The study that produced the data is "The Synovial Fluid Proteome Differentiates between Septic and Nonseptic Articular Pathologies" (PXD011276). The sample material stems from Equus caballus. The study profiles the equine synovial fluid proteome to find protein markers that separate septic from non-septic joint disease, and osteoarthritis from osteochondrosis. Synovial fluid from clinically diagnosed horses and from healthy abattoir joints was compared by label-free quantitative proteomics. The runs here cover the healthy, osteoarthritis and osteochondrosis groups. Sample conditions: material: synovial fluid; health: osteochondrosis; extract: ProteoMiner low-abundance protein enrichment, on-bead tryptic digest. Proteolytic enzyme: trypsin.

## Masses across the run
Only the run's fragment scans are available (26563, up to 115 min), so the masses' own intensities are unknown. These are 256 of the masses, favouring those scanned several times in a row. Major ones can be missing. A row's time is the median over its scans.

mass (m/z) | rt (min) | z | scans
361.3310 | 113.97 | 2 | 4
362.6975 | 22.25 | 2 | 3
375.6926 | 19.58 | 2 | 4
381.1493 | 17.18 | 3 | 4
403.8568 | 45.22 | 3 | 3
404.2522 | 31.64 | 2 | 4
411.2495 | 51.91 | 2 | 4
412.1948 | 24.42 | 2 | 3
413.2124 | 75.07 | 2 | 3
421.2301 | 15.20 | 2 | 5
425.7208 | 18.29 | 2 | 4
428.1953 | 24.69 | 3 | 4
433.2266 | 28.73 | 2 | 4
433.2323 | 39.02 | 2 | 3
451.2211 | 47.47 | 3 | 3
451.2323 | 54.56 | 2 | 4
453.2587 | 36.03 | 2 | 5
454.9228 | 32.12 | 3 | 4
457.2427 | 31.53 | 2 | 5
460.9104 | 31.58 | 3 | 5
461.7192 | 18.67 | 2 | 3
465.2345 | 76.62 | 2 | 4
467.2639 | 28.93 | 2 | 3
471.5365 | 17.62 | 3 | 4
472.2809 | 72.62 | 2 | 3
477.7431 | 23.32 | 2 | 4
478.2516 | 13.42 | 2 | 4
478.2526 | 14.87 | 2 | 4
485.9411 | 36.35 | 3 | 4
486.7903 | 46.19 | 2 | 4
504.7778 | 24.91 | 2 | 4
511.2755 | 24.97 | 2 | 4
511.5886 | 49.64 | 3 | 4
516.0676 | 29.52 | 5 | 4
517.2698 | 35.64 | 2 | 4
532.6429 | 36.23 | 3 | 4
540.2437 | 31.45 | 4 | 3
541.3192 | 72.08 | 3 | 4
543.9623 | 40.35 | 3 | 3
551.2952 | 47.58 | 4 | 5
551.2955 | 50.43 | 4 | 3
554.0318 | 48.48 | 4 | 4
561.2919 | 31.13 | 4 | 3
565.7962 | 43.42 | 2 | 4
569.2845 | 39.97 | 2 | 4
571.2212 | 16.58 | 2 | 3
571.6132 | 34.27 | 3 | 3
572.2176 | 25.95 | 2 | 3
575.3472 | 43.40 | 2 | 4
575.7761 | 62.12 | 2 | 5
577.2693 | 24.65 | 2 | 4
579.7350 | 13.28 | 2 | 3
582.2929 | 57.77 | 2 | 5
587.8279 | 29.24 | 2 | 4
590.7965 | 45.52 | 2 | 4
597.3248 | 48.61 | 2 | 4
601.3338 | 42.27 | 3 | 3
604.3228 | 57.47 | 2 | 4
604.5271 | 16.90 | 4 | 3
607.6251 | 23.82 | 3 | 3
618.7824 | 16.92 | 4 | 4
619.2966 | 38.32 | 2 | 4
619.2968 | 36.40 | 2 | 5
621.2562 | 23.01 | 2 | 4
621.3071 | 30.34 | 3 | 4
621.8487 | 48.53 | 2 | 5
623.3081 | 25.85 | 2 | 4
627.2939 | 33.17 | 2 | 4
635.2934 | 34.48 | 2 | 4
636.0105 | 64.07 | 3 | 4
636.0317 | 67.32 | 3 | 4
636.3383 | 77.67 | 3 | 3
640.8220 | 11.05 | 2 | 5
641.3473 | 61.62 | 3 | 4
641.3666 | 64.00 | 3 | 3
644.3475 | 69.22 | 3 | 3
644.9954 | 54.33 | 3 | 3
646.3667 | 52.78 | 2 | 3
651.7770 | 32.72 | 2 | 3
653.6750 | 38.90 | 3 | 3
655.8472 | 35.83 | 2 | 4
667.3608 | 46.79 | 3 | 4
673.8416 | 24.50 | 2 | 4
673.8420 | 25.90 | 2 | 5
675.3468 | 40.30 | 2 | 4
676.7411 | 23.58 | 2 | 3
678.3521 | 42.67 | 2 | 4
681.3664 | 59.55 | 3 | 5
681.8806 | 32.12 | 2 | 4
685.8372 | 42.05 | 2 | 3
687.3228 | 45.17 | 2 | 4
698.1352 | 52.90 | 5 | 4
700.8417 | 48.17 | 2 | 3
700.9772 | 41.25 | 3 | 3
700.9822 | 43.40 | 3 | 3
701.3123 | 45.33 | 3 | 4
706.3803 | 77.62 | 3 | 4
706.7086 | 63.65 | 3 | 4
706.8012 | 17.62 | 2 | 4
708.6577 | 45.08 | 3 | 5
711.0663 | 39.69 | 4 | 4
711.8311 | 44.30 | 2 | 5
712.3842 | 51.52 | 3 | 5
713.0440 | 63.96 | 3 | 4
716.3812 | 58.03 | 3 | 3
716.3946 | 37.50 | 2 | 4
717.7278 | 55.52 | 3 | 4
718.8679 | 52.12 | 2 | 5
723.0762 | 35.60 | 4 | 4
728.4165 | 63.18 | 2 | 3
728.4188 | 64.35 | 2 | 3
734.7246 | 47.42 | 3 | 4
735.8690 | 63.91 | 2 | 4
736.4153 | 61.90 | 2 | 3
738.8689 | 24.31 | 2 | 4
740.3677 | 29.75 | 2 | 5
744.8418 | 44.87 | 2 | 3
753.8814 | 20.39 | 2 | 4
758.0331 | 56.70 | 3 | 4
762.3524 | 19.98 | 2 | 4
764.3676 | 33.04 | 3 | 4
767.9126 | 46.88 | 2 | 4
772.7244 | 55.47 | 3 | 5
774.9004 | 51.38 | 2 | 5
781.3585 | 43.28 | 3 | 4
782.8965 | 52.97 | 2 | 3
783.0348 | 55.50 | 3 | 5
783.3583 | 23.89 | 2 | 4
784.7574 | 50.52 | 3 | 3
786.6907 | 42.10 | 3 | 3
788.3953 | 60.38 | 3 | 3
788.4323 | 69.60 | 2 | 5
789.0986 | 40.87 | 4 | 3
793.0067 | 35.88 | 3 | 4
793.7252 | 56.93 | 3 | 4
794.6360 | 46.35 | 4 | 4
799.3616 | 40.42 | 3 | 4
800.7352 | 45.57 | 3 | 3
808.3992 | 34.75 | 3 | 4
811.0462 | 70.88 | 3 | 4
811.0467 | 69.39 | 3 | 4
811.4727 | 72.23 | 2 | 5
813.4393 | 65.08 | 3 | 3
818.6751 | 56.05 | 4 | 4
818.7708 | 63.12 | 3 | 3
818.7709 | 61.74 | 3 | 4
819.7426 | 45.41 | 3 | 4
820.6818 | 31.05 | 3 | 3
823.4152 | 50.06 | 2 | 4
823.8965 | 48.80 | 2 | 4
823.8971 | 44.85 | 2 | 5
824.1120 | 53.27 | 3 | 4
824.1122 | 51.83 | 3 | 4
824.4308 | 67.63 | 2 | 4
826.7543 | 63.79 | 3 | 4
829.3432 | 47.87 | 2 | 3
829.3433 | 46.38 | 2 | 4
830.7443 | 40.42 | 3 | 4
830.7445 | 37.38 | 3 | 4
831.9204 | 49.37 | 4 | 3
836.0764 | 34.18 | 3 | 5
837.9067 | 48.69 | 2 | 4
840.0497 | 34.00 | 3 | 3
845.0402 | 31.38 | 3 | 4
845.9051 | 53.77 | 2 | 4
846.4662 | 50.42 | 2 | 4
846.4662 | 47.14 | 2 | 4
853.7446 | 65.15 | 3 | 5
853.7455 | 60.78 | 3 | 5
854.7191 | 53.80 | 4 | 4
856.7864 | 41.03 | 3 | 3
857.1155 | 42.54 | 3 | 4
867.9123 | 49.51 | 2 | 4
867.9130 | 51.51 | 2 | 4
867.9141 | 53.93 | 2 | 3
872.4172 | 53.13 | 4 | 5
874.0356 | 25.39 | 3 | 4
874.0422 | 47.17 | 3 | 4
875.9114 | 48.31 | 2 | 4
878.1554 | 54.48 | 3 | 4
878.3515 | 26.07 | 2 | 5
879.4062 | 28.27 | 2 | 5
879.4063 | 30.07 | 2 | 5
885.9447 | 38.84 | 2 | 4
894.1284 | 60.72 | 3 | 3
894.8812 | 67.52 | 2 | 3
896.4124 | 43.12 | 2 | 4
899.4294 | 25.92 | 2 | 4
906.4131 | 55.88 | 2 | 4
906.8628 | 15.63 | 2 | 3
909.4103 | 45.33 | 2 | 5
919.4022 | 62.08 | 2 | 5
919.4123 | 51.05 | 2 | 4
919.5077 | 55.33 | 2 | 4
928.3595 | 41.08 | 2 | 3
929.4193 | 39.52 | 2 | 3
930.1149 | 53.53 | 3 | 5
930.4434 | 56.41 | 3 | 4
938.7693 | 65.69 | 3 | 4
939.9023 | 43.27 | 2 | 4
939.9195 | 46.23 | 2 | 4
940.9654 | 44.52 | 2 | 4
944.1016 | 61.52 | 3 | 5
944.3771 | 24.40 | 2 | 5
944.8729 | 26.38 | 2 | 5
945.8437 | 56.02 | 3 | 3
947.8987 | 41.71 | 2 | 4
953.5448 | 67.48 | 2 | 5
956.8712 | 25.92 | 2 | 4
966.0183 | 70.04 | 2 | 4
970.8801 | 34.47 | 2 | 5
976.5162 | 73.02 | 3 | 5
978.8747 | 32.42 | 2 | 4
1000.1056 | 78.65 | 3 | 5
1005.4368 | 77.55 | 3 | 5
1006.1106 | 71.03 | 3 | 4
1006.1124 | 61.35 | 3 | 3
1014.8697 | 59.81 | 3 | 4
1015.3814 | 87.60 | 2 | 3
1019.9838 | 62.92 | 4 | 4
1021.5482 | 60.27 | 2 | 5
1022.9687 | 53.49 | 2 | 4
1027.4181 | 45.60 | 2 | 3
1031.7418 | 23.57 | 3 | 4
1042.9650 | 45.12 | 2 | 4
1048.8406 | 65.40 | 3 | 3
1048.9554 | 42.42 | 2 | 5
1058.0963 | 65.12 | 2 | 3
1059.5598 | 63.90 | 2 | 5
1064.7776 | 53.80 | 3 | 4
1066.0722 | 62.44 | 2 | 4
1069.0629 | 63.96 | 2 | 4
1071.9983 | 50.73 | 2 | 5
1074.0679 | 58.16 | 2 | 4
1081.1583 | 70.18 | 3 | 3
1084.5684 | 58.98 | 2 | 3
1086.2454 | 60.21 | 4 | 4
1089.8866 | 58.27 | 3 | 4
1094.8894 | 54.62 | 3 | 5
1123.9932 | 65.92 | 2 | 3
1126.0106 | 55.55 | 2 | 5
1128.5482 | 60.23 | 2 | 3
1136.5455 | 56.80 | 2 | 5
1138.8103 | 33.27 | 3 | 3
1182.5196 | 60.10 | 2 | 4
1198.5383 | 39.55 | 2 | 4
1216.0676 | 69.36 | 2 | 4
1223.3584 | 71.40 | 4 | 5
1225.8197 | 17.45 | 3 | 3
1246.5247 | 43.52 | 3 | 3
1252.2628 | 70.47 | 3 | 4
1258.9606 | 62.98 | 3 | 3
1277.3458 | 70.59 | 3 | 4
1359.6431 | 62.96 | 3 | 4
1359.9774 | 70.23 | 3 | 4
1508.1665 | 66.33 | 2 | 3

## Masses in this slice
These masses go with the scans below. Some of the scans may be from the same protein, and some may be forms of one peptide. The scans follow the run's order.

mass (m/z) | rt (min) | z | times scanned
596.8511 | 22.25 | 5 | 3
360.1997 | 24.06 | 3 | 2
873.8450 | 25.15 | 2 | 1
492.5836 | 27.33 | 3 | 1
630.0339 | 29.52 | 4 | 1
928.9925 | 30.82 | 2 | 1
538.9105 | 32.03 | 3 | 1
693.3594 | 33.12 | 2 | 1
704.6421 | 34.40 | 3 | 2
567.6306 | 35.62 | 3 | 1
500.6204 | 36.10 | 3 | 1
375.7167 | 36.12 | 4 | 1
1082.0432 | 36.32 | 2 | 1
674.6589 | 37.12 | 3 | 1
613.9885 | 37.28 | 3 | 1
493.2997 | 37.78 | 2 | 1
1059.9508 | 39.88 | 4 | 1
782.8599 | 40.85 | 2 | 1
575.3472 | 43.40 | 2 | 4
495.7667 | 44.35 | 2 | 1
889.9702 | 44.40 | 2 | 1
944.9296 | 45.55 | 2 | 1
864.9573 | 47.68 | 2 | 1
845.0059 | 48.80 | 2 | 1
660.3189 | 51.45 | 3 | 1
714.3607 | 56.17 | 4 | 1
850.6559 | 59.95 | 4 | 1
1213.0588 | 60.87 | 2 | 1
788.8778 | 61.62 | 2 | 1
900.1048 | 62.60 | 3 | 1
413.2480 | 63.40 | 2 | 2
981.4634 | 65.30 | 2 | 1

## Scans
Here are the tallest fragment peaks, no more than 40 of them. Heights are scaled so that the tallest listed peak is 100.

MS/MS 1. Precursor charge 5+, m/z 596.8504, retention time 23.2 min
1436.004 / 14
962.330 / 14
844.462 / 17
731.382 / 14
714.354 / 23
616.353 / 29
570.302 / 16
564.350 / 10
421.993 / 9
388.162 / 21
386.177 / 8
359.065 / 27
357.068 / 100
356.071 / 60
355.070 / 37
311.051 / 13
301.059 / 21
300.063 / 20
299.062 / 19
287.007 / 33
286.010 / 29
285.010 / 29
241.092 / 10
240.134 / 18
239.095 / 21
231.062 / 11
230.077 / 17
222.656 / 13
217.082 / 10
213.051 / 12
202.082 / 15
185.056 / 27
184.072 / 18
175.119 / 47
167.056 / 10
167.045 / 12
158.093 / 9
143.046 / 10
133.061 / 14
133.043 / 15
Top hit: unidentified

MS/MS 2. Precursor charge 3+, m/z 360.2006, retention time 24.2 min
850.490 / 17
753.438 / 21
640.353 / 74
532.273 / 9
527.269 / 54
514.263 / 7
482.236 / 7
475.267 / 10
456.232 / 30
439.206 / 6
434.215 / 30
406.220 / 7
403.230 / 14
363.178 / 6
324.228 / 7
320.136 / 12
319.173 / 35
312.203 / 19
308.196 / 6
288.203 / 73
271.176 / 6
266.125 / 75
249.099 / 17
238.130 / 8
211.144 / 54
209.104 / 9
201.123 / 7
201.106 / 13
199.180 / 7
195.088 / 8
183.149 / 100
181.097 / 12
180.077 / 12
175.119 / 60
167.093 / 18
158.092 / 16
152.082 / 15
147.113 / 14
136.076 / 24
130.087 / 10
Top hit: MPPIIAHGSR (confidence 0.99)
Protein: Sushi domain-containing protein (LOC106783161, F6YWC0)
Annotated peaks: 175.119 [y1], 319.173 [y3], 456.232 [y4], 527.269 [y5], 640.353 [y6], 753.438 [y7], 850.490 [y8], 158.092 [y1-NH3], 439.206 [y4-NH3], 201.106 [a2], 266.125 [internal-AHG], 308.196 [internal-PPI], 324.228 [internal-PII]

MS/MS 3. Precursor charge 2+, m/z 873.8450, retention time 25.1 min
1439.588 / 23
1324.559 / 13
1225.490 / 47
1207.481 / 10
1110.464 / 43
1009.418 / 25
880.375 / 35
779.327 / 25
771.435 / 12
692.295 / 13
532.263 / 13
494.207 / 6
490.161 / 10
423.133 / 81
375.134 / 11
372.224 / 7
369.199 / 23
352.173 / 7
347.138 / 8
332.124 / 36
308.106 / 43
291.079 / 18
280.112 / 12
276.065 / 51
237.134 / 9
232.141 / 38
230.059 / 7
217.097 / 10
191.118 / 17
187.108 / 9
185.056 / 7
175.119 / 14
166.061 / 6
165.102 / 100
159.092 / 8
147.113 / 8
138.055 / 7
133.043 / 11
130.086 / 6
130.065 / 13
Top hit: FC[+57.0215]DVDTETSC[+57.0215]YHGR (confidence 0.75) or anything else (confidence 0.25)
Annotated peaks: 175.119 [y1], 232.141 [y2], 369.199 [y3], 532.263 [y4], 692.295 [y5], 779.327 [y6], 880.375 [y7], 1009.418 [y8], 1110.464 [y9], 1225.490 [y10], 1324.559 [y11], 1439.588 [y12], 308.106 [b2], 423.133 [b3], 352.173 [y3-NH3], 1207.481 [y10-H2O], 280.112 [a2], 276.065 [internal-C[+57.0215]D], 375.134 [internal-C[+57.0215]DV], 490.161 [internal-C[+57.0215]DVD], 133.043 [imm(C(cam))]

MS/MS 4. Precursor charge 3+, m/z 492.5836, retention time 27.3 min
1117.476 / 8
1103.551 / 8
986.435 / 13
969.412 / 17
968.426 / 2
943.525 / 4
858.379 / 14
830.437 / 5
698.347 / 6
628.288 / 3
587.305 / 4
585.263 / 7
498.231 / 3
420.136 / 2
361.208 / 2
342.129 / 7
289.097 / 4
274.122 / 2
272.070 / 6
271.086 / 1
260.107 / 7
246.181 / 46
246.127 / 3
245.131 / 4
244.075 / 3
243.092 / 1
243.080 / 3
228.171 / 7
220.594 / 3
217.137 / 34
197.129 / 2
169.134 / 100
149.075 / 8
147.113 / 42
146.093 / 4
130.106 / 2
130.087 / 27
Top hit: LMQC[+57.0215]LSRPEDVK (confidence 0.99)
Protein: Sushi domain-containing protein (LOC106783161, F6YWC0)
Annotated peaks: 147.113 [y1], 246.181 [y2], 361.208 [y3], 587.305 [y5], 830.437 [y7], 943.525 [y8], 1103.551 [y9], 245.131 [b2], 130.087 [y1-NH3], 228.171 [y2-H2O], 217.137 [a2], 246.127 [internal-C[+57.0215]L-CO], 260.107 [internal-MQ], 274.122 [internal-C[+57.0215]L], 289.097 [internal-QC[+57.0215]], 342.129 [internal-PED], 420.136 [internal-MQC[+57.0215]], 498.231 [internal-RPED]

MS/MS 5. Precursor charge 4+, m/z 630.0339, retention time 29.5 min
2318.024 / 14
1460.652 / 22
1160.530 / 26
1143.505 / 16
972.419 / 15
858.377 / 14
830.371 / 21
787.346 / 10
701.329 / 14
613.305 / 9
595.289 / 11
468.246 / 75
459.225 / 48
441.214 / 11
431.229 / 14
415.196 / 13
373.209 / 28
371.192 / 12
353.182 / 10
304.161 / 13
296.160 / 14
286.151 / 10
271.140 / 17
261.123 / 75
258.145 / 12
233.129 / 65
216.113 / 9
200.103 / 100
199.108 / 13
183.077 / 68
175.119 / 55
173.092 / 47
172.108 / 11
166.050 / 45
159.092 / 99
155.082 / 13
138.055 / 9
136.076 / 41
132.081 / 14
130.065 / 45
Top hit: no confident match

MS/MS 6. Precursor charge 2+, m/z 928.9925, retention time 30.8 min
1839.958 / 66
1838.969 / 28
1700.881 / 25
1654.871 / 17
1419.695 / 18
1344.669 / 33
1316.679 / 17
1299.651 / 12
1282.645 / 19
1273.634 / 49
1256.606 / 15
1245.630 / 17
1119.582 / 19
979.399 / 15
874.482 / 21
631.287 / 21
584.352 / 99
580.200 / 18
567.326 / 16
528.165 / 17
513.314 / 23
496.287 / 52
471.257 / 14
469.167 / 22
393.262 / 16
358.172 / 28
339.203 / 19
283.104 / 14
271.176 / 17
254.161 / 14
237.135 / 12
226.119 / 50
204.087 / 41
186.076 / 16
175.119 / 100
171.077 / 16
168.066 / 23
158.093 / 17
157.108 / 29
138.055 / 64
Top hit: RPAIHYSVYGEAPQIR (confidence 0.99)
Protein: SMB domain-containing protein (F6VTD3)
Annotated peaks: 175.119 [y1], 513.314 [y4], 584.352 [y5], 1119.582 [y10], 1282.645 [y11], 1419.695 [y12], 1700.881 [y15], 254.161 [b2], 1273.634 [b11], 1344.669 [b12], 157.108 [y1-H2O], 158.093 [y1-NH3], 271.176 [y2-NH3], 496.287 [y4-NH3], 567.326 [y5-NH3], 237.135 [b2-NH3], 1256.606 [b11-NH3], 1316.679 [a12], 226.119 [internal-PQ], 339.203 [internal-PQI]

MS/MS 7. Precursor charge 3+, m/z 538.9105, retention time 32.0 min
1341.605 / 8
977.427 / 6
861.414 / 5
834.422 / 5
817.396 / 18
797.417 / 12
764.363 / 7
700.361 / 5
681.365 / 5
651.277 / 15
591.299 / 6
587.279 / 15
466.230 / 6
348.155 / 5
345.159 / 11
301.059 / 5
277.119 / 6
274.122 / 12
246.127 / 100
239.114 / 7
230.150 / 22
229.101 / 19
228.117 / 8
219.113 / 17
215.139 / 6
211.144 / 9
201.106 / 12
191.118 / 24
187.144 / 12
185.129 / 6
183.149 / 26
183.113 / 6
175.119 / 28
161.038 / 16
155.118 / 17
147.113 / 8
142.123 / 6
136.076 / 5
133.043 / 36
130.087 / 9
Top hit: C[+57.0215]LAFEC[+57.0215]PENYRR (confidence 0.90)
Protein: Fibulin-1 (FBLN1, A0A3Q2GXX5)
Annotated peaks: 175.119 [y1], 834.422 [y6], 1341.605 [y10], 274.122 [b2], 345.159 [b3], 591.299 [y4-NH3], 817.396 [y6-NH3], 977.427 [y7-NH3], 133.043 [a1], 246.127 [a2], 185.129 [internal-LA], 191.118 [internal-AF-CO], 219.113 [internal-AF], 277.119 [internal-FE], 348.155 [internal-AFE], 136.076 [imm(Y)]

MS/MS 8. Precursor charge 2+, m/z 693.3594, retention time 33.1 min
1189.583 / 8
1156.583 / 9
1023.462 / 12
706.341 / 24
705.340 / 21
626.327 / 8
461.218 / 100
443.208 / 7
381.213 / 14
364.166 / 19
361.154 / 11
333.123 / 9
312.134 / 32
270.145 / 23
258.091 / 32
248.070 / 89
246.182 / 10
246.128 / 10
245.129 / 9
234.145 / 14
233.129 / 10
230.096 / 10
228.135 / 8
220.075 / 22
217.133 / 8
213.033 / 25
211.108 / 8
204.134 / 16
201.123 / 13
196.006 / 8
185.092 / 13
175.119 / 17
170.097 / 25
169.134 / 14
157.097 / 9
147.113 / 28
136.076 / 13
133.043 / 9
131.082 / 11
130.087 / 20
Top hit: VPSTDFLHNEVK (confidence 0.90)
Protein: SMB domain-containing protein (F6VTD3)
Annotated peaks: 147.113 [y1], 246.182 [y2], 626.327 [y5], 1189.583 [y10], 130.087 [y1-NH3], 169.134 [a2]
Probable co-eluting peptide: SC[+57.0215]ISTEPFPC[+57.0215]GK [z=2] - 204.134 [y2], 248.070 [b2], 361.154 [b3], 364.166 [y3], 461.218 [y4], 705.340 [y6]

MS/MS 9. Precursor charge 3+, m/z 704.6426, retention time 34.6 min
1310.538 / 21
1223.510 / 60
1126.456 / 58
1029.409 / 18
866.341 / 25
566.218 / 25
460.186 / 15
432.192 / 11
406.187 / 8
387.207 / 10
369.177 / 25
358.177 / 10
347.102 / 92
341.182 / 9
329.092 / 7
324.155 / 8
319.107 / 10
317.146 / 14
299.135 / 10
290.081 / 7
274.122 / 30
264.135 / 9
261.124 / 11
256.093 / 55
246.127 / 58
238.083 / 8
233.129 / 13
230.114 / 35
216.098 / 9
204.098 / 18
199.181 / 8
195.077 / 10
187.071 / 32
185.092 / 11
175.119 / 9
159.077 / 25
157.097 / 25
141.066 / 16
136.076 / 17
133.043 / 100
Top hit: GEC[+57.0215]LITQSPPYYHC[+57.0215]AC[+57.0215]R (confidence 0.99)
Protein: Hyaluronan binding protein 2 (HABP2, F6VZ73)
Annotated peaks: 175.119 [y1], 406.187 [y3], 566.218 [y4], 866.341 [y6], 1029.409 [y7], 1126.456 [y8], 1223.510 [y9], 1310.538 [y10], 187.071 [b2], 347.102 [b3], 460.186 [b4], 329.092 [b3-H2O], 159.077 [a2], 319.107 [a3], 432.192 [a4], 157.097 [internal-SP-CO], 185.092 [internal-SP], 216.098 [internal-QS], 230.114 [internal-TQ], 233.129 [internal-PY-CO], 246.127 [internal-C[+57.0215]L-CO], 261.124 [internal-PY], 274.122 [internal-C[+57.0215]L], 290.081 [internal-EC[+57.0215]], 299.135 [internal-TQS-H2O], 317.146 [internal-TQS], 358.177 [internal-PPY], 387.207 [internal-C[+57.0215]LI], 133.043 [imm(C(cam))], 136.076 [imm(Y)]

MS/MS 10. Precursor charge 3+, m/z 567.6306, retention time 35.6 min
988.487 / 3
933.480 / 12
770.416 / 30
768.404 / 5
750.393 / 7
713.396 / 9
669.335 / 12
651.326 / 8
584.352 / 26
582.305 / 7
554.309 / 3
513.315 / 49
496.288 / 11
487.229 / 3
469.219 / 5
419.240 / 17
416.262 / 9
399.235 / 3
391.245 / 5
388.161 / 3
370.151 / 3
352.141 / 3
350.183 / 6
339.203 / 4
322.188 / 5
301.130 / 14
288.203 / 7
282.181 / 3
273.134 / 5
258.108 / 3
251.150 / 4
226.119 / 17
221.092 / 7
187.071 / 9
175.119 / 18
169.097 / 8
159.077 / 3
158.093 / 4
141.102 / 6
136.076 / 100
Against scan 6, this peptide measures about 156.10 Da lighter. Shared peaks include scan 6's y1, y4 and y5.
Top hit: PAIHYSVYGEAPQIR (confidence 0.99)
Protein: SMB domain-containing protein (F6VTD3)
Annotated peaks: 175.119 [y1], 288.203 [y2], 416.262 [y3], 513.315 [y4], 584.352 [y5], 713.396 [y6], 770.416 [y7], 933.480 [y8], 169.097 [b2], 282.181 [b3], 419.240 [b4], 582.305 [b5], 669.335 [b6], 768.404 [b7], 988.487 [b9], 158.093 [y1-NH3], 399.235 [y3-NH3], 496.288 [y4-NH3], 651.326 [b6-H2O], 750.393 [b7-H2O], 141.102 [a2], 391.245 [a4], 554.309 [a5], 159.077 [internal-GE-CO], 187.071 [internal-GE], 221.092 [internal-YG], 226.119 [internal-PQ], 251.150 [internal-IH], 258.108 [internal-GEA], 273.134 [internal-HY-CO], 301.130 [internal-HY], 322.188 [internal-AIH], 339.203 [internal-PQI], 370.151 [internal-HYS-H2O], 388.161 [internal-HYS], 487.229 [internal-HYSV], 136.076 [imm(Y)]

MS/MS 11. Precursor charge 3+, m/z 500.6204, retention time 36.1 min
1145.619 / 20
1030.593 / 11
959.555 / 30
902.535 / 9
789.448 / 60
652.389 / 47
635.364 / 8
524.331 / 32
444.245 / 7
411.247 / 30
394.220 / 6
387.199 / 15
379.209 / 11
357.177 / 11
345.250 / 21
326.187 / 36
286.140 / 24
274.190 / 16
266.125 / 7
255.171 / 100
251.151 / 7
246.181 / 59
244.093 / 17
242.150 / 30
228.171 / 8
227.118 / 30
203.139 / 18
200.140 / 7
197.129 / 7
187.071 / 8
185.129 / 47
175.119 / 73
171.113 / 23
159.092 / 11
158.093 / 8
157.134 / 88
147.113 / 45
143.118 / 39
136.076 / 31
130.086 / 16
Top hit: LAGLDAGLHQLHVR (confidence 0.99)
Protein: C-type lectin domain family 11 member A (CLEC11A, A0A9L0TE40)
Annotated peaks: 175.119 [y1], 274.190 [y2], 411.247 [y3], 524.331 [y4], 652.389 [y5], 789.448 [y6], 902.535 [y7], 959.555 [y8], 1030.593 [y9], 1145.619 [y10], 185.129 [b2], 242.150 [b3], 158.093 [y1-NH3], 394.220 [y3-NH3], 635.364 [y5-NH3], 157.134 [a2], 143.118 [internal-GL-CO], 171.113 [internal-GL], 187.071 [internal-DA], 244.093 [internal-DAG], 251.151 [internal-LH], 266.125 [internal-HQ], 286.140 [internal-GLD], 357.177 [internal-AGLD], 379.209 [internal-LHQ]

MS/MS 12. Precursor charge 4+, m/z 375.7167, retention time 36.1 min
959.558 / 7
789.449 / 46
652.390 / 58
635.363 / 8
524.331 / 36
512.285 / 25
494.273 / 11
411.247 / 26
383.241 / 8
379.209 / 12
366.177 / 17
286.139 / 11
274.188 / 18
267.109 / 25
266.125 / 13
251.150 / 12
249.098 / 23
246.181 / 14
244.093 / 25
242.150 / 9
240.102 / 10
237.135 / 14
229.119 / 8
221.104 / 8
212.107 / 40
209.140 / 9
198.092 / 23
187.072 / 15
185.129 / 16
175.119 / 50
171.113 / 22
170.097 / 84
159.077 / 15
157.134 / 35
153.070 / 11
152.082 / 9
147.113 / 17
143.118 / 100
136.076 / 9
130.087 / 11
Same neutral mass as scan 11, at another charge and at about the same time. The peaks in common include that scan's b3, y1, y2, y3, y4, y5, y6 and y8.
Top hit: LAGLDAGLHQLHVR (confidence 0.99)
Protein: C-type lectin domain family 11 member A (CLEC11A, A0A9L0TE40)
Annotated peaks: 175.119 [y1], 274.188 [y2], 411.247 [y3], 524.331 [y4], 652.390 [y5], 789.449 [y6], 959.558 [y8], 185.129 [b2], 242.150 [b3], 635.363 [y5-NH3], 157.134 [a2], 244.093 [internal-DAG], 286.139 [internal-GLD], 379.209 [internal-LHQ]

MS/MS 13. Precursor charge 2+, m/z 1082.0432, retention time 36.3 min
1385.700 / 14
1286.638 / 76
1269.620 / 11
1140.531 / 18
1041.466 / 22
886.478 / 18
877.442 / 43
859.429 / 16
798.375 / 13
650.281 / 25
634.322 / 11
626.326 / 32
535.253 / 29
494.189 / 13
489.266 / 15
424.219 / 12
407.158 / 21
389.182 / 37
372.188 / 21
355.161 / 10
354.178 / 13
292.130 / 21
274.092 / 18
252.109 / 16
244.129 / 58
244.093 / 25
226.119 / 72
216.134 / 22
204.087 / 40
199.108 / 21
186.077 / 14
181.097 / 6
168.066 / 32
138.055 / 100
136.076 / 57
Top hit: [+57.0215]-VSYQDKVPSTDFLHNEVK (confidence 0.40) or anything else (confidence 0.60)
Protein: SMB domain-containing protein (F6VTD3), if the peptide is right
Annotated peaks: 489.266 [y4], 626.326 [y5], 886.478 [y7], 1286.638 [y11], 1385.700 [y12], 244.129 [b2], 535.253 [b4], 650.281 [b5], 877.442 [b7], 1269.620 [y11-NH3], 226.119 [b2-H2O], 389.182 [b3-H2O], 859.429 [b7-H2O], 216.134 [a2], 244.093 [internal-QD], 252.109 [internal-HN], 292.130 [internal-YQ], 372.188 [internal-QDK], 407.158 [internal-YQD], 494.189 [internal-SYQD], 136.076 [imm(Y)]

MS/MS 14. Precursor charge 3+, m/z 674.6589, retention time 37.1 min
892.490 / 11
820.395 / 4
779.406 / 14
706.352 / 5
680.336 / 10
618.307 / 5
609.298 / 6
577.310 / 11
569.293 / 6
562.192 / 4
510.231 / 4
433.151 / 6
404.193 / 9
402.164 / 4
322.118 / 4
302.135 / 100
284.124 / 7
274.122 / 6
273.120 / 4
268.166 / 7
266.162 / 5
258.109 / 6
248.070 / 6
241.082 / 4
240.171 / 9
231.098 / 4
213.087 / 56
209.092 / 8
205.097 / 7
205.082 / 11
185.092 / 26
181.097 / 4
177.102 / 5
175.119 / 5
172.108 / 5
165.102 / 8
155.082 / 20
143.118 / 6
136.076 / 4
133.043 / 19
Top hit: HKEDVAVIC[+57.0215]SGQEPGLPDA (confidence 0.99)
Protein: CD5 molecule like (CD5L, A0A9L0TP99)
Annotated peaks: 205.082 [y2], 302.135 [y3], 569.293 [y6], 266.162 [b2], 510.231 [b4], 609.298 [b5], 680.336 [b6], 779.406 [b7], 892.490 [b8], 284.124 [y3-H2O], 268.166 [internal-PGL], 273.120 [internal-SGQ], 402.164 [internal-SGQE], 433.151 [internal-C[+57.0215]SGQ], 133.043 [imm(C(cam))]

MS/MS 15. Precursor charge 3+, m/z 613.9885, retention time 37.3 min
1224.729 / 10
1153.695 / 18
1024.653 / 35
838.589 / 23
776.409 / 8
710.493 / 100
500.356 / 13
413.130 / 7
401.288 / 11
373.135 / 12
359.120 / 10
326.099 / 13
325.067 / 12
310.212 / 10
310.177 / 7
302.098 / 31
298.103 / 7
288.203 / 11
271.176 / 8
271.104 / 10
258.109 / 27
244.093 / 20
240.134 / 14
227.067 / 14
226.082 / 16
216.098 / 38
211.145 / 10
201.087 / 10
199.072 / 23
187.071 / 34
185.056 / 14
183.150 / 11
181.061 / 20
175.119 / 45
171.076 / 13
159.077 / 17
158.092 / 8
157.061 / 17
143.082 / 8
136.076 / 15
Top hit: none found

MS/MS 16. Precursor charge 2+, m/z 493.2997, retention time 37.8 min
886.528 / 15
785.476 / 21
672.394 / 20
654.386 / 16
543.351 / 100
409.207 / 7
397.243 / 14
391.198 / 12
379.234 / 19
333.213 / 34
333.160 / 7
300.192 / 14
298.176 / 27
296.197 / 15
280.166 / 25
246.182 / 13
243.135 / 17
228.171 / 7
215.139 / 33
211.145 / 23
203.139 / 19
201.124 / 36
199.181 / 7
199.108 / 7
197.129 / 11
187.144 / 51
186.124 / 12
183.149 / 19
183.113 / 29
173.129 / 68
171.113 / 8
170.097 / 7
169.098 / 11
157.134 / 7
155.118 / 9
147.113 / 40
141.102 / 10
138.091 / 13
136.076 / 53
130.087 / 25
Top hit: VTLEPLSVK (confidence 0.99)
Protein: Coagulation factor XIII A chain (F13A1, F6UZI2)
Annotated peaks: 147.113 [y1], 246.182 [y2], 333.213 [y3], 543.351 [y5], 672.394 [y6], 785.476 [y7], 886.528 [y8], 201.124 [b2], 130.087 [y1-NH3], 228.171 [y2-H2O], 215.139 [y4-NH3++], 654.386 [y6-H2O], 183.113 [b2-H2O], 296.197 [b3-H2O], 173.129 [a2], 183.149 [internal-PL-CO], 211.145 [internal-PL], 243.135 [internal-LE], 280.166 [internal-PLS-H2O], 298.176 [internal-PLS], 300.192 [internal-LSV], 397.243 [internal-PLSV]

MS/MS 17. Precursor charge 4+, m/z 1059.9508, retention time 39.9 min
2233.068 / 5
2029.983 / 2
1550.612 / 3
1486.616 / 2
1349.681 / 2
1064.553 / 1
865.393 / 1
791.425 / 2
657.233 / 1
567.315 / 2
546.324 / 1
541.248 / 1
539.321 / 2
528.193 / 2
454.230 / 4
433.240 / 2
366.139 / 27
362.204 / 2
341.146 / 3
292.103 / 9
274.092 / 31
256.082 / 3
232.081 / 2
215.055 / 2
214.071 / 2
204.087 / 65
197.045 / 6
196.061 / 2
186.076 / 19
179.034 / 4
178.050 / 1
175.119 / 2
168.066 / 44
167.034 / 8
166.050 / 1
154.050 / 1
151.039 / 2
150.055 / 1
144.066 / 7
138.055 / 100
Top hit: VKDFN[+2204.7724]C[+57.0215]TTSSVSSALANTK picked at isotope +2 (confidence 0.90)
Protein: Histidine-rich glycoprotein (hrg, A0A915VF08)
Annotated peaks: 362.204 [y3], 433.240 [y4], 546.324 [y5], 791.425 [y8], 1064.553 [y11], 865.393 [b7], 138.055 [HexNAc fragment], 144.066 [HexNAc fragment], 168.066 [HexNAc-2H2O], 186.076 [HexNAc-H2O], 204.087 [HexNAc], 274.092 [NeuAc-H2O], 292.103 [NeuAc], 366.139 [HexHexNAc], 528.193 [Hex2HexNAc], 657.233 [HexHexNAcNeuAc], 2029.983 [Y0], 2233.068 [Y1]

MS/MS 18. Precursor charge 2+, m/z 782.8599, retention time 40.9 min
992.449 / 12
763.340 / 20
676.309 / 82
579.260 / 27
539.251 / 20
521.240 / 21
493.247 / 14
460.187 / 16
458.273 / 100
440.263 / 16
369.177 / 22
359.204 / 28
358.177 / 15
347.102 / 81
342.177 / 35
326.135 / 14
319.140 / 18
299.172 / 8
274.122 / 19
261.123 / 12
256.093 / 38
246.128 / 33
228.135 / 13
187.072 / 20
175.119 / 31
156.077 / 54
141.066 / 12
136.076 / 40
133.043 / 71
Relative to scan 9, this peptide measures about 547.20 Da lighter. The peaks in common include that scan's b2, b3 and b4. Shifted by that mass: scan 9's y6 to 319.140 (y2 here), y8 to 579.260 (y4 here), y9 to 676.309 (y5 here), y10 to 763.340 (y6 here).
Top hit: GEC[+57.0215]LITQSPPYYH (confidence 0.99)
Protein: Hyaluronan binding protein 2 (HABP2, F6VZ73)
Annotated peaks: 156.077 [y1], 319.140 [y2], 579.260 [y4], 676.309 [y5], 763.340 [y6], 992.449 [y8], 187.072 [b2], 347.102 [b3], 460.187 [b4], 246.128 [internal-C[+57.0215]L-CO], 261.123 [internal-PY], 274.122 [internal-C[+57.0215]L], 358.177 [internal-PPY], 521.240 [internal-PPYY], 133.043 [imm(C(cam))], 136.076 [imm(Y)]

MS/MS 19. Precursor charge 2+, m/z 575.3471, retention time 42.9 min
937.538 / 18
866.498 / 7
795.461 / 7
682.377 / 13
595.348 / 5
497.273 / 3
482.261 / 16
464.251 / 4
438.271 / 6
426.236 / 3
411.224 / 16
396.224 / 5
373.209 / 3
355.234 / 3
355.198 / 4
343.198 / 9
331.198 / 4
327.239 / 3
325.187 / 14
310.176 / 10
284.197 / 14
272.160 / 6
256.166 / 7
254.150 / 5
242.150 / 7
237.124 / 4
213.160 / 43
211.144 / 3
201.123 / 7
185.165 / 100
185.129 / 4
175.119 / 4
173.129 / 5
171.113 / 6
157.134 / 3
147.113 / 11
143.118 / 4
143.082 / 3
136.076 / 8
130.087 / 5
Top hit: IVAALSIATYK (confidence 0.99)
Protein: SMB domain-containing protein (F6VTD3)
Annotated peaks: 147.113 [y1], 310.176 [y2], 411.224 [y3], 482.261 [y4], 595.348 [y5], 682.377 [y6], 795.461 [y7], 866.498 [y8], 937.538 [y9], 213.160 [b2], 284.197 [b3], 355.234 [b4], 130.087 [y1-NH3], 464.251 [y4-H2O], 185.165 [a2], 327.239 [a4], 143.082 [internal-AA], 143.118 [internal-VA-CO], 157.134 [internal-AL-CO], 171.113 [internal-VA], 173.129 [internal-LS-CO], 185.129 [internal-AL], 201.123 [internal-LS], 242.150 [internal-VAA], 254.150 [internal-ALS-H2O], 256.166 [internal-AAL], 272.160 [internal-ALS], 343.198 [internal-AALS], 373.209 [internal-SIAT], 136.076 [imm(Y)]

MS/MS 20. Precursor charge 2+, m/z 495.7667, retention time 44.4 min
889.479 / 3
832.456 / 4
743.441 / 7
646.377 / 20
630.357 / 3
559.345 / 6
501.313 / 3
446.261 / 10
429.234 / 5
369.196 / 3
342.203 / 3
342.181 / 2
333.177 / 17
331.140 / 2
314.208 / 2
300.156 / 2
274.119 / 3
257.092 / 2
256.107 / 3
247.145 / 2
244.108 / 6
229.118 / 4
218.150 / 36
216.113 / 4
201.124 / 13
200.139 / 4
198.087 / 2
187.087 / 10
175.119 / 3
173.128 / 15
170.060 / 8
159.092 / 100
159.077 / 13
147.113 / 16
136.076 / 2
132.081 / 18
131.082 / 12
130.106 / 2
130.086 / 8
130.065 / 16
Top hit: TGWSLLDAK (confidence 0.99)
Protein: CD5 molecule like (CD5L, A0A9L0TP99)
Annotated peaks: 147.113 [y1], 218.150 [y2], 333.177 [y3], 446.261 [y4], 559.345 [y5], 646.377 [y6], 832.456 [y7], 889.479 [y8], 159.077 [b2], 130.086 [y1-NH3], 200.139 [y2-H2O], 201.124 [y2-NH3], 429.234 [y4-NH3], 131.082 [a2], 216.113 [internal-GW-CO], 229.118 [internal-LD], 244.108 [internal-GW], 256.107 [internal-WS-H2O], 274.119 [internal-WS], 300.156 [internal-LDA], 314.208 [internal-SLL], 331.140 [internal-GWS], 342.203 [internal-LLD], 159.092 [imm(W)]

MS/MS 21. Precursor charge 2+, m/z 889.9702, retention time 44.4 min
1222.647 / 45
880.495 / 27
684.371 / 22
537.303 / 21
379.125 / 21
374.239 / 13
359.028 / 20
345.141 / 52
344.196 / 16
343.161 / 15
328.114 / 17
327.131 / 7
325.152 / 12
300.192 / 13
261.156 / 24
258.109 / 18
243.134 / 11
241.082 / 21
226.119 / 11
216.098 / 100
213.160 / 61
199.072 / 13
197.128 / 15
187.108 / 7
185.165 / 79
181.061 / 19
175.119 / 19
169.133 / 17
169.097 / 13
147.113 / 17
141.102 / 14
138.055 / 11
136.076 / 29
Top hit: IVSQEPASSPVFYLNK (confidence 0.99)
Protein: Desmoglein 2 (DSG2, A0A3Q2ICB7)
Annotated peaks: 147.113 [y1], 261.156 [y2], 374.239 [y3], 537.303 [y4], 684.371 [y5], 880.495 [y7], 1222.647 [y11], 213.160 [b2], 300.192 [b3], 185.165 [a2], 141.102 [internal-PA-CO], 169.097 [internal-PA], 169.133 [internal-PV-CO], 187.108 [internal-VS], 197.128 [internal-PV], 216.098 [internal-SQ], 258.109 [internal-QE], 327.131 [internal-SQE-H2O], 343.161 [internal-PASS], 344.196 [internal-PVF], 345.141 [internal-SQE], 136.076 [imm(Y)]

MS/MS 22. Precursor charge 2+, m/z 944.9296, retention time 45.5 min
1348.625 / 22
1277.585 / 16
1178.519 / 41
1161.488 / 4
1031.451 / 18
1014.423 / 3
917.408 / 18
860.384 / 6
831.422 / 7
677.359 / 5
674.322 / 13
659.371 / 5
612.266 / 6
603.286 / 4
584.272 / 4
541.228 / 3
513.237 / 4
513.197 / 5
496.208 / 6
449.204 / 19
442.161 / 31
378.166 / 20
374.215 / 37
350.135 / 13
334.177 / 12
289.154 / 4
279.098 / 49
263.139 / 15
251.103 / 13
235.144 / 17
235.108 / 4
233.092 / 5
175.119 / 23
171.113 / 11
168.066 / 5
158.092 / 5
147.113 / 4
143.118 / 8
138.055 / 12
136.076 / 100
Top hit: YDYVAVFNGGEANDAQR (confidence 0.99)
Protein: Procollagen C-endopeptidase enhancer 2 (PCOLCE2, A0A5F5PKQ8)
Annotated peaks: 175.119 [y1], 374.215 [y3], 603.286 [y5], 674.322 [y6], 860.384 [y8], 917.408 [y9], 1031.451 [y10], 1178.519 [y11], 1277.585 [y12], 1348.625 [y13], 279.098 [b2], 442.161 [b3], 541.228 [b4], 612.266 [b5], 158.092 [y1-NH3], 1014.423 [y10-NH3], 1161.488 [y11-NH3], 251.103 [a2], 513.237 [a4], 584.272 [a5], 143.118 [internal-VA-CO], 171.113 [internal-VA], 235.144 [internal-YV-CO], 263.139 [internal-YV], 334.177 [internal-YVA], 378.166 [internal-DYV], 449.204 [internal-DYVA], 136.076 [imm(Y)]

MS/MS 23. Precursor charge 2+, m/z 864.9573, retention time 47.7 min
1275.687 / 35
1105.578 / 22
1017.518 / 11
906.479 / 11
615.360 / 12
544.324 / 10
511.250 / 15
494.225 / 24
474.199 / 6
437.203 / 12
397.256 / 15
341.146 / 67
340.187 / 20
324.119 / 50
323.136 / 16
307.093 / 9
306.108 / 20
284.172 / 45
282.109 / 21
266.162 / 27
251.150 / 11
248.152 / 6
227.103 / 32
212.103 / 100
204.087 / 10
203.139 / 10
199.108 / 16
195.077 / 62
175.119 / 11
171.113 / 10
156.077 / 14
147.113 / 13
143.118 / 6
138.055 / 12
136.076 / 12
Top hit: NPELGLAQGSFAFIHK (confidence 0.99)
Protein: Serpin family A member 10 (SERPINA10, A0A5F5Q4D2)
Annotated peaks: 147.113 [y1], 284.172 [y2], 397.256 [y3], 544.324 [y4], 615.360 [y5], 906.479 [y8], 1105.578 [y10], 1275.687 [y12], 212.103 [b2], 341.146 [b3], 511.250 [b5], 266.162 [y2-H2O], 1017.518 [y9-NH3], 195.077 [b2-NH3], 323.136 [b3-H2O], 324.119 [b3-NH3], 437.203 [b4-NH3], 494.225 [b5-NH3], 143.118 [internal-LG-CO], 171.113 [internal-LG], 199.108 [internal-PE-CO], 227.103 [internal-PE], 251.150 [internal-IH], 340.187 [internal-PEL]

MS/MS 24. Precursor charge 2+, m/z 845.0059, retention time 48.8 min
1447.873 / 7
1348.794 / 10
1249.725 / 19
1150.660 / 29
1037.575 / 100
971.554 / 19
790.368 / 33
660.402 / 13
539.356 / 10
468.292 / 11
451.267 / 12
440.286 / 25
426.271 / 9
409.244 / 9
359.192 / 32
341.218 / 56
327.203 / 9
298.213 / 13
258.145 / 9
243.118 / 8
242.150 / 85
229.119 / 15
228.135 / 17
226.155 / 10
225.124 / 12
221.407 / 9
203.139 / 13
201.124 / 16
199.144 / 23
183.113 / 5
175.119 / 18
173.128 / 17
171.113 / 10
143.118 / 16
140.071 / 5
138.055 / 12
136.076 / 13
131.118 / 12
Top hit: IQVVVLPASGAVSPPVR (confidence 0.90)
Protein: Basement membrane-specific heparan sulfate proteoglycan core protein (HSPG2, F7DMY7)
Annotated peaks: 175.119 [y1], 468.292 [y4], 1037.575 [y11], 1150.660 [y12], 1249.725 [y13], 1348.794 [y14], 1447.873 [y15], 242.150 [b2], 341.218 [b3], 440.286 [b4], 539.356 [b5], 451.267 [y4-NH3], 225.124 [b2-NH3], 143.118 [internal-AV-CO], 171.113 [internal-AV], 199.144 [internal-VV], 228.135 [internal-QV], 258.145 [internal-AVS], 298.213 [internal-VVV], 327.203 [internal-QVV], 426.271 [internal-QVVV]

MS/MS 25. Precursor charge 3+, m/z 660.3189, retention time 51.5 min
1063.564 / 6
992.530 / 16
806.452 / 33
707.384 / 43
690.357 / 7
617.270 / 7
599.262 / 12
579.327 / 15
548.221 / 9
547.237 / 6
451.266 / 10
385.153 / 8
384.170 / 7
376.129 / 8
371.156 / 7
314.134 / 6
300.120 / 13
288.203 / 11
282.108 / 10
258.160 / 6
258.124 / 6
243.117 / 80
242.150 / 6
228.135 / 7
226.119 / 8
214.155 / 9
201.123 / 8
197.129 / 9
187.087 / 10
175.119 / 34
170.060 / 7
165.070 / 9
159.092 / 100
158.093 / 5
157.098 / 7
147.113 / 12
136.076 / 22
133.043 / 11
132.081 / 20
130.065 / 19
Top hit: QIC[+57.0215]TNPSDAWVQQYIR (confidence 0.99)
Protein: C-C motif chemokine (F6RLX6)
Annotated peaks: 175.119 [y1], 288.203 [y2], 451.266 [y3], 579.327 [y4], 707.384 [y5], 806.452 [y6], 992.530 [y7], 1063.564 [y8], 242.150 [b2], 617.270 [b5], 158.093 [y1-NH3], 690.357 [y5-NH3], 384.170 [b3-H2O], 385.153 [b3-NH3], 599.262 [b5-H2O], 214.155 [a2], 228.135 [internal-VQ], 258.124 [internal-AW], 282.108 [internal-PSD-H2O], 300.120 [internal-PSD], 371.156 [internal-PSDA], 376.129 [internal-C[+57.0215]TN], 133.043 [imm(C(cam))], 136.076 [imm(Y)], 159.092 [imm(W)]

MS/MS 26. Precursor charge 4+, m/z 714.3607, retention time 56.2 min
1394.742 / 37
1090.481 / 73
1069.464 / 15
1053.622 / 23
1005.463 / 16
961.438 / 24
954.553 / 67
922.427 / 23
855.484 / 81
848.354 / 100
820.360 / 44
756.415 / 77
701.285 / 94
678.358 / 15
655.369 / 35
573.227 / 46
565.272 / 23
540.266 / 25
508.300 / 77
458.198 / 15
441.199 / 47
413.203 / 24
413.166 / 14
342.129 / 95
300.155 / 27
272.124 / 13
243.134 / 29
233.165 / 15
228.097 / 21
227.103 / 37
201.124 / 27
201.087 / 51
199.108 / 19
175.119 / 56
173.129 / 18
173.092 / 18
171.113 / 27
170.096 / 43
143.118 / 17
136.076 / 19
Top hit: REGDDQFLEVAEAPEDVVVTFPVHR (confidence 0.90)
Protein: Alpha-1-B glycoprotein (A1BG, F6VJR6)
Annotated peaks: 175.119 [y1], 508.300 [y4], 655.369 [y5], 756.415 [y6], 855.484 [y7], 954.553 [y8], 1053.622 [y9], 1394.742 [y12], 458.198 [b4], 573.227 [b5], 701.285 [b6], 848.354 [b7], 961.438 [b8], 1090.481 [b9], 820.360 [a7], 143.118 [internal-VA-CO], 171.113 [internal-VA], 173.092 [internal-AE-CO], 173.129 [internal-VT-CO], 199.108 [internal-PE-CO], 201.087 [internal-AE], 201.124 [internal-VT], 227.103 [internal-PE], 243.134 [internal-LE], 272.124 [internal-AEA], 300.155 [internal-EVA], 342.129 [internal-PED], 413.166 [internal-APED], 441.199 [internal-PEDV], 540.266 [internal-PEDVV]

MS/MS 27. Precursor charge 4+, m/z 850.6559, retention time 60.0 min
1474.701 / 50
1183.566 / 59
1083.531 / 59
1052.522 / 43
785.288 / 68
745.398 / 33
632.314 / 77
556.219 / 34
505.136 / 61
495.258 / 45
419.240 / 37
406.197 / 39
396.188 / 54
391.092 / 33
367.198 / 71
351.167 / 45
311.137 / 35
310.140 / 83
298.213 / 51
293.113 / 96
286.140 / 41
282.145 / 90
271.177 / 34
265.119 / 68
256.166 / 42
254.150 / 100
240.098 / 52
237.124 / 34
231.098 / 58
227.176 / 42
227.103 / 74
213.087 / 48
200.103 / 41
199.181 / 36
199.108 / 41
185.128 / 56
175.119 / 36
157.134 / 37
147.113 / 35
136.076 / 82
Top hit: unknown

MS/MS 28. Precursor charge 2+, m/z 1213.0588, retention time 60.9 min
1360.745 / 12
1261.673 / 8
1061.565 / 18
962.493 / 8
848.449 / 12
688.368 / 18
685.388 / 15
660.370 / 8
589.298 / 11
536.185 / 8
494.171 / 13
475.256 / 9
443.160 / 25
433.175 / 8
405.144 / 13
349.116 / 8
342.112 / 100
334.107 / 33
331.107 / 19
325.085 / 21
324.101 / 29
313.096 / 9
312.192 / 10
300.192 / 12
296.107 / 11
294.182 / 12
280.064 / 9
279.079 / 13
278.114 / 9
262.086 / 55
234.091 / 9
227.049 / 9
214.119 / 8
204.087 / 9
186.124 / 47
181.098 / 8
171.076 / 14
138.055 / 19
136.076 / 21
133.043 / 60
Top hit: STGKPTLYNVSLVMSDMASTC[+57.0215]Y (confidence 0.90)
Protein: Ig mu chain C region (IGHM, A0A9L0S925)
Annotated peaks: 342.112 [y2], 443.160 [y3], 685.388 [b7], 848.449 [b8], 962.493 [b9], 1061.565 [b10], 1261.673 [b12], 1360.745 [b13], 324.101 [y2-H2O], 171.076 [b2-H2O], 294.182 [internal-PTL-H2O], 300.192 [internal-VSL], 312.192 [internal-PTL], 331.107 [internal-STC[+57.0215]-H2O], 334.107 [internal-MSD], 349.116 [internal-STC[+57.0215]], 405.144 [internal-SDMA], 433.175 [internal-VMSD], 475.256 [internal-PTLY], 589.298 [internal-PTLYN], 688.368 [internal-PTLYNV], 133.043 [imm(C(cam))], 136.076 [imm(Y)]

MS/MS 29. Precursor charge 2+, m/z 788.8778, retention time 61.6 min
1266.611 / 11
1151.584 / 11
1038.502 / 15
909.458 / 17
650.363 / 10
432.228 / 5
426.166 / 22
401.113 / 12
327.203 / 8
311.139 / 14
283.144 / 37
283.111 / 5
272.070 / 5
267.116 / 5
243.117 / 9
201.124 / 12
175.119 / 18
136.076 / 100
Top hit: YFDIEC[+57.0215]VTLNFR (confidence 0.99)
Protein: Serpin family A member 10 (SERPINA10, A0A5F5Q4D2)
Annotated peaks: 175.119 [y1], 650.363 [y5], 909.458 [y7], 1038.502 [y8], 1151.584 [y9], 1266.611 [y10], 311.139 [b2], 426.166 [b3], 283.144 [a2], 201.124 [internal-VT], 136.076 [imm(Y)]

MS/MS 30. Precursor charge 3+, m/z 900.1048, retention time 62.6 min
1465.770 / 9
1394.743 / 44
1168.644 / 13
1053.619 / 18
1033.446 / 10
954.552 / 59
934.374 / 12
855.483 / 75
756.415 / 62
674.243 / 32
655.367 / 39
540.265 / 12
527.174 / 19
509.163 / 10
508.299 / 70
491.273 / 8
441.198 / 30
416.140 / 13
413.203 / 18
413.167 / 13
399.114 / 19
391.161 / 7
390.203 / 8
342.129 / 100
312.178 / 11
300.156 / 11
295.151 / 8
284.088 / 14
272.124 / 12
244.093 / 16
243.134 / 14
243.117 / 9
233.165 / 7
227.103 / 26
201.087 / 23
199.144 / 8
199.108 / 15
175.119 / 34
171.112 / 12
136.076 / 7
Relative to scan 26, this peptide measures about 156.12 Da lighter. Recurring here: that scan's y1, y4, y5, y6, y7, y8, y9 and y12. Shifted by that mass: scan 26's b9 to 934.374 (b8 here).
Top hit: EGDDQFLEVAEAPEDVVVTFPVHR (confidence 0.99)
Protein: Alpha-1-B glycoprotein (A1BG, F6VJR6)
Annotated peaks: 175.119 [y1], 312.178 [y2], 508.299 [y4], 655.367 [y5], 756.415 [y6], 855.483 [y7], 954.552 [y8], 1053.619 [y9], 1168.644 [y10], 1394.743 [y12], 1465.770 [y13], 934.374 [b8], 1033.446 [b9], 295.151 [y2-NH3], 491.273 [y4-NH3], 284.088 [b3-H2O], 399.114 [b4-H2O], 527.174 [b5-H2O], 674.243 [b6-H2O], 171.112 [internal-VA], 199.108 [internal-PE-CO], 199.144 [internal-VV], 201.087 [internal-AE], 227.103 [internal-PE], 243.134 [internal-LE], 244.093 [internal-DQ], 272.124 [internal-AEA], 300.156 [internal-EVA], 342.129 [internal-PED], 390.203 [internal-FLE], 391.161 [internal-DQF], 413.167 [internal-APED], 416.140 [internal-GDDQ], 441.198 [internal-PEDV], 540.265 [internal-PEDVV]

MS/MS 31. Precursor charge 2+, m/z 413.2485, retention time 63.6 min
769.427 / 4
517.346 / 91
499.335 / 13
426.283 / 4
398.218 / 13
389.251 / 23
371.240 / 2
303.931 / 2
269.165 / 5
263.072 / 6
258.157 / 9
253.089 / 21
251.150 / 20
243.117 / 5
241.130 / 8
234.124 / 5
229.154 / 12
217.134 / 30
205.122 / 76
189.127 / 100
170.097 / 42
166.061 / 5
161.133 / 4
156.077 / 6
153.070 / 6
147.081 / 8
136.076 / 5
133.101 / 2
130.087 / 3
Top hit: none found

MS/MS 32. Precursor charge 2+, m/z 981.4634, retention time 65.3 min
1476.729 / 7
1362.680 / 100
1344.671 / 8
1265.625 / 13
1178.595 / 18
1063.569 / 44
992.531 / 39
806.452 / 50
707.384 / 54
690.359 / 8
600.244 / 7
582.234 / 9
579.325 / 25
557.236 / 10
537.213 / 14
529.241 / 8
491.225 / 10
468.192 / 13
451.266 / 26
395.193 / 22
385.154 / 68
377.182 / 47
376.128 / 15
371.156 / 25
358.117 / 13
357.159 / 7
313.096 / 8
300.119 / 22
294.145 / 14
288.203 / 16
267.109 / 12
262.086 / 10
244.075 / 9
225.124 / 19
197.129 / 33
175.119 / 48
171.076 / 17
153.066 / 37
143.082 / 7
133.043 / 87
Against scan 25, the neutral mass is about 17.02 Da lighter. Recurring here: scan 25's y1, y2, y3, y4, y5, y6, y7 and y8. Shifted by that mass: that scan's b2 to 225.124, b5 to 600.244.
Top hit: [-17.0265]-QIC[+57.0215]TNPSDAWVQQYIR (confidence 0.99)
Protein: C-C motif chemokine (F6RLX6)
Annotated peaks: 175.119 [y1], 288.203 [y2], 451.266 [y3], 579.325 [y4], 707.384 [y5], 806.452 [y6], 992.531 [y7], 1063.569 [y8], 1178.595 [y9], 1265.625 [y10], 1362.680 [y11], 1476.729 [y12], 225.124 [b2], 385.154 [b3], 600.244 [b5], 690.359 [y5-NH3], 1344.671 [y11-H2O], 468.192 [b4-H2O], 582.234 [b5-H2O], 197.129 [a2], 357.159 [a3], 244.075 [internal-C[+57.0215]T-H2O], 262.086 [internal-C[+57.0215]T], 300.119 [internal-PSD], 358.117 [internal-C[+57.0215]TN-H2O], 371.156 [internal-PSDA], 376.128 [internal-C[+57.0215]TN], 557.236 [internal-PSDAW], 133.043 [imm(C(cam))]

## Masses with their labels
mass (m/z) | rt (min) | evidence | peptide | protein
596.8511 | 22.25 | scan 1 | unknown | -
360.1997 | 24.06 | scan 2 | MPPIIAHGSR | Sushi domain-containing protein (F6YWC0)
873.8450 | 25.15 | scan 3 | FC[+57.0215]DVDTETSC[+57.0215]YHGR (uncertain) | -
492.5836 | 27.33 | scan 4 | LMQC[+57.0215]LSRPEDVK | Sushi domain-containing protein (F6YWC0)
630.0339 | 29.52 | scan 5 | unknown | -
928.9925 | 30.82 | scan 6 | RPAIHYSVYGEAPQIR | SMB domain-containing protein (F6VTD3)
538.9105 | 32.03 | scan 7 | C[+57.0215]LAFEC[+57.0215]PENYRR | FBLN1
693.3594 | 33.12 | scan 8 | VPSTDFLHNEVK | SMB domain-containing protein (F6VTD3)
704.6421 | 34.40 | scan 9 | GEC[+57.0215]LITQSPPYYHC[+57.0215]AC[+57.0215]R | HABP2
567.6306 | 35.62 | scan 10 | PAIHYSVYGEAPQIR | SMB domain-containing protein (F6VTD3)
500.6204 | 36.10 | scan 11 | LAGLDAGLHQLHVR | CLEC11A
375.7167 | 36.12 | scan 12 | LAGLDAGLHQLHVR | CLEC11A
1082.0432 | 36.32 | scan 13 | [+57.0215]-VSYQDKVPSTDFLHNEVK (only a guess) | SMB domain-containing protein (F6VTD3), if the peptide is right
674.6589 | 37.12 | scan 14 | HKEDVAVIC[+57.0215]SGQEPGLPDA | CD5L
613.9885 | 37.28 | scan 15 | unknown | -
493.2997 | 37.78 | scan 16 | VTLEPLSVK | F13A1
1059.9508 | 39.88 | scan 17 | VKDFN[+2204.7724]C[+57.0215]TTSSVSSALANTK picked at isotope +2 | hrg
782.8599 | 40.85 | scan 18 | GEC[+57.0215]LITQSPPYYH | HABP2
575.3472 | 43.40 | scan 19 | IVAALSIATYK | SMB domain-containing protein (F6VTD3)
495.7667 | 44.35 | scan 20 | TGWSLLDAK | CD5L
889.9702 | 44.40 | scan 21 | IVSQEPASSPVFYLNK | DSG2
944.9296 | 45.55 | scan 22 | YDYVAVFNGGEANDAQR | PCOLCE2
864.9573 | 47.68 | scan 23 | NPELGLAQGSFAFIHK | SERPINA10
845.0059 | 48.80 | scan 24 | IQVVVLPASGAVSPPVR | HSPG2
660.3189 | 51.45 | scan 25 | QIC[+57.0215]TNPSDAWVQQYIR | C-C motif chemokine (F6RLX6)
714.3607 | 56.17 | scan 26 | REGDDQFLEVAEAPEDVVVTFPVHR | A1BG
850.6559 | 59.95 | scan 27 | unknown | -
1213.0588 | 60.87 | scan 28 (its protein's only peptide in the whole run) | STGKPTLYNVSLVMSDMASTC[+57.0215]Y | IGHM (rests on one peptide)
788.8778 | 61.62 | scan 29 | YFDIEC[+57.0215]VTLNFR | SERPINA10
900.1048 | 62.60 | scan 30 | EGDDQFLEVAEAPEDVVVTFPVHR | A1BG
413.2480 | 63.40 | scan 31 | unknown | -
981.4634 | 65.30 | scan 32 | [-17.0265]-QIC[+57.0215]TNPSDAWVQQYIR | C-C motif chemokine (F6RLX6)

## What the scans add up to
- Scans 2 and 4: 2 peptides of Sushi domain-containing protein (LOC106783161, F6YWC0). These scans cover residues 36-45 and 163-174 of its 193 residues.
- Scans 6, 8, 10 and 19: 4 peptides of SMB domain-containing protein (F6VTD3). These scans cover residues 209-219, 251-266 and 297-308 of its 374 residues. Scan 13 may belong here too.
- Scans 9 and 18: 2 peptides of Hyaluronan binding protein 2 (HABP2, F6VZ73). These scans cover residues 95-111 of its 257 residues.
- Scans 14 and 20: 2 peptides of CD5 molecule like (CD5L, A0A9L0TP99). These scans cover residues 199-207 and 371-389 of its 389 residues.
- Scans 23 and 29: 2 peptides of Serpin family A member 10 (SERPINA10, A0A5F5Q4D2). These scans cover residues 187-202 and 217-228 of its 476 residues.
- Scans 26 and 30: 2 peptides of Alpha-1-B glycoprotein (A1BG, F6VJR6). These scans cover residues 155-179 of its 506 residues.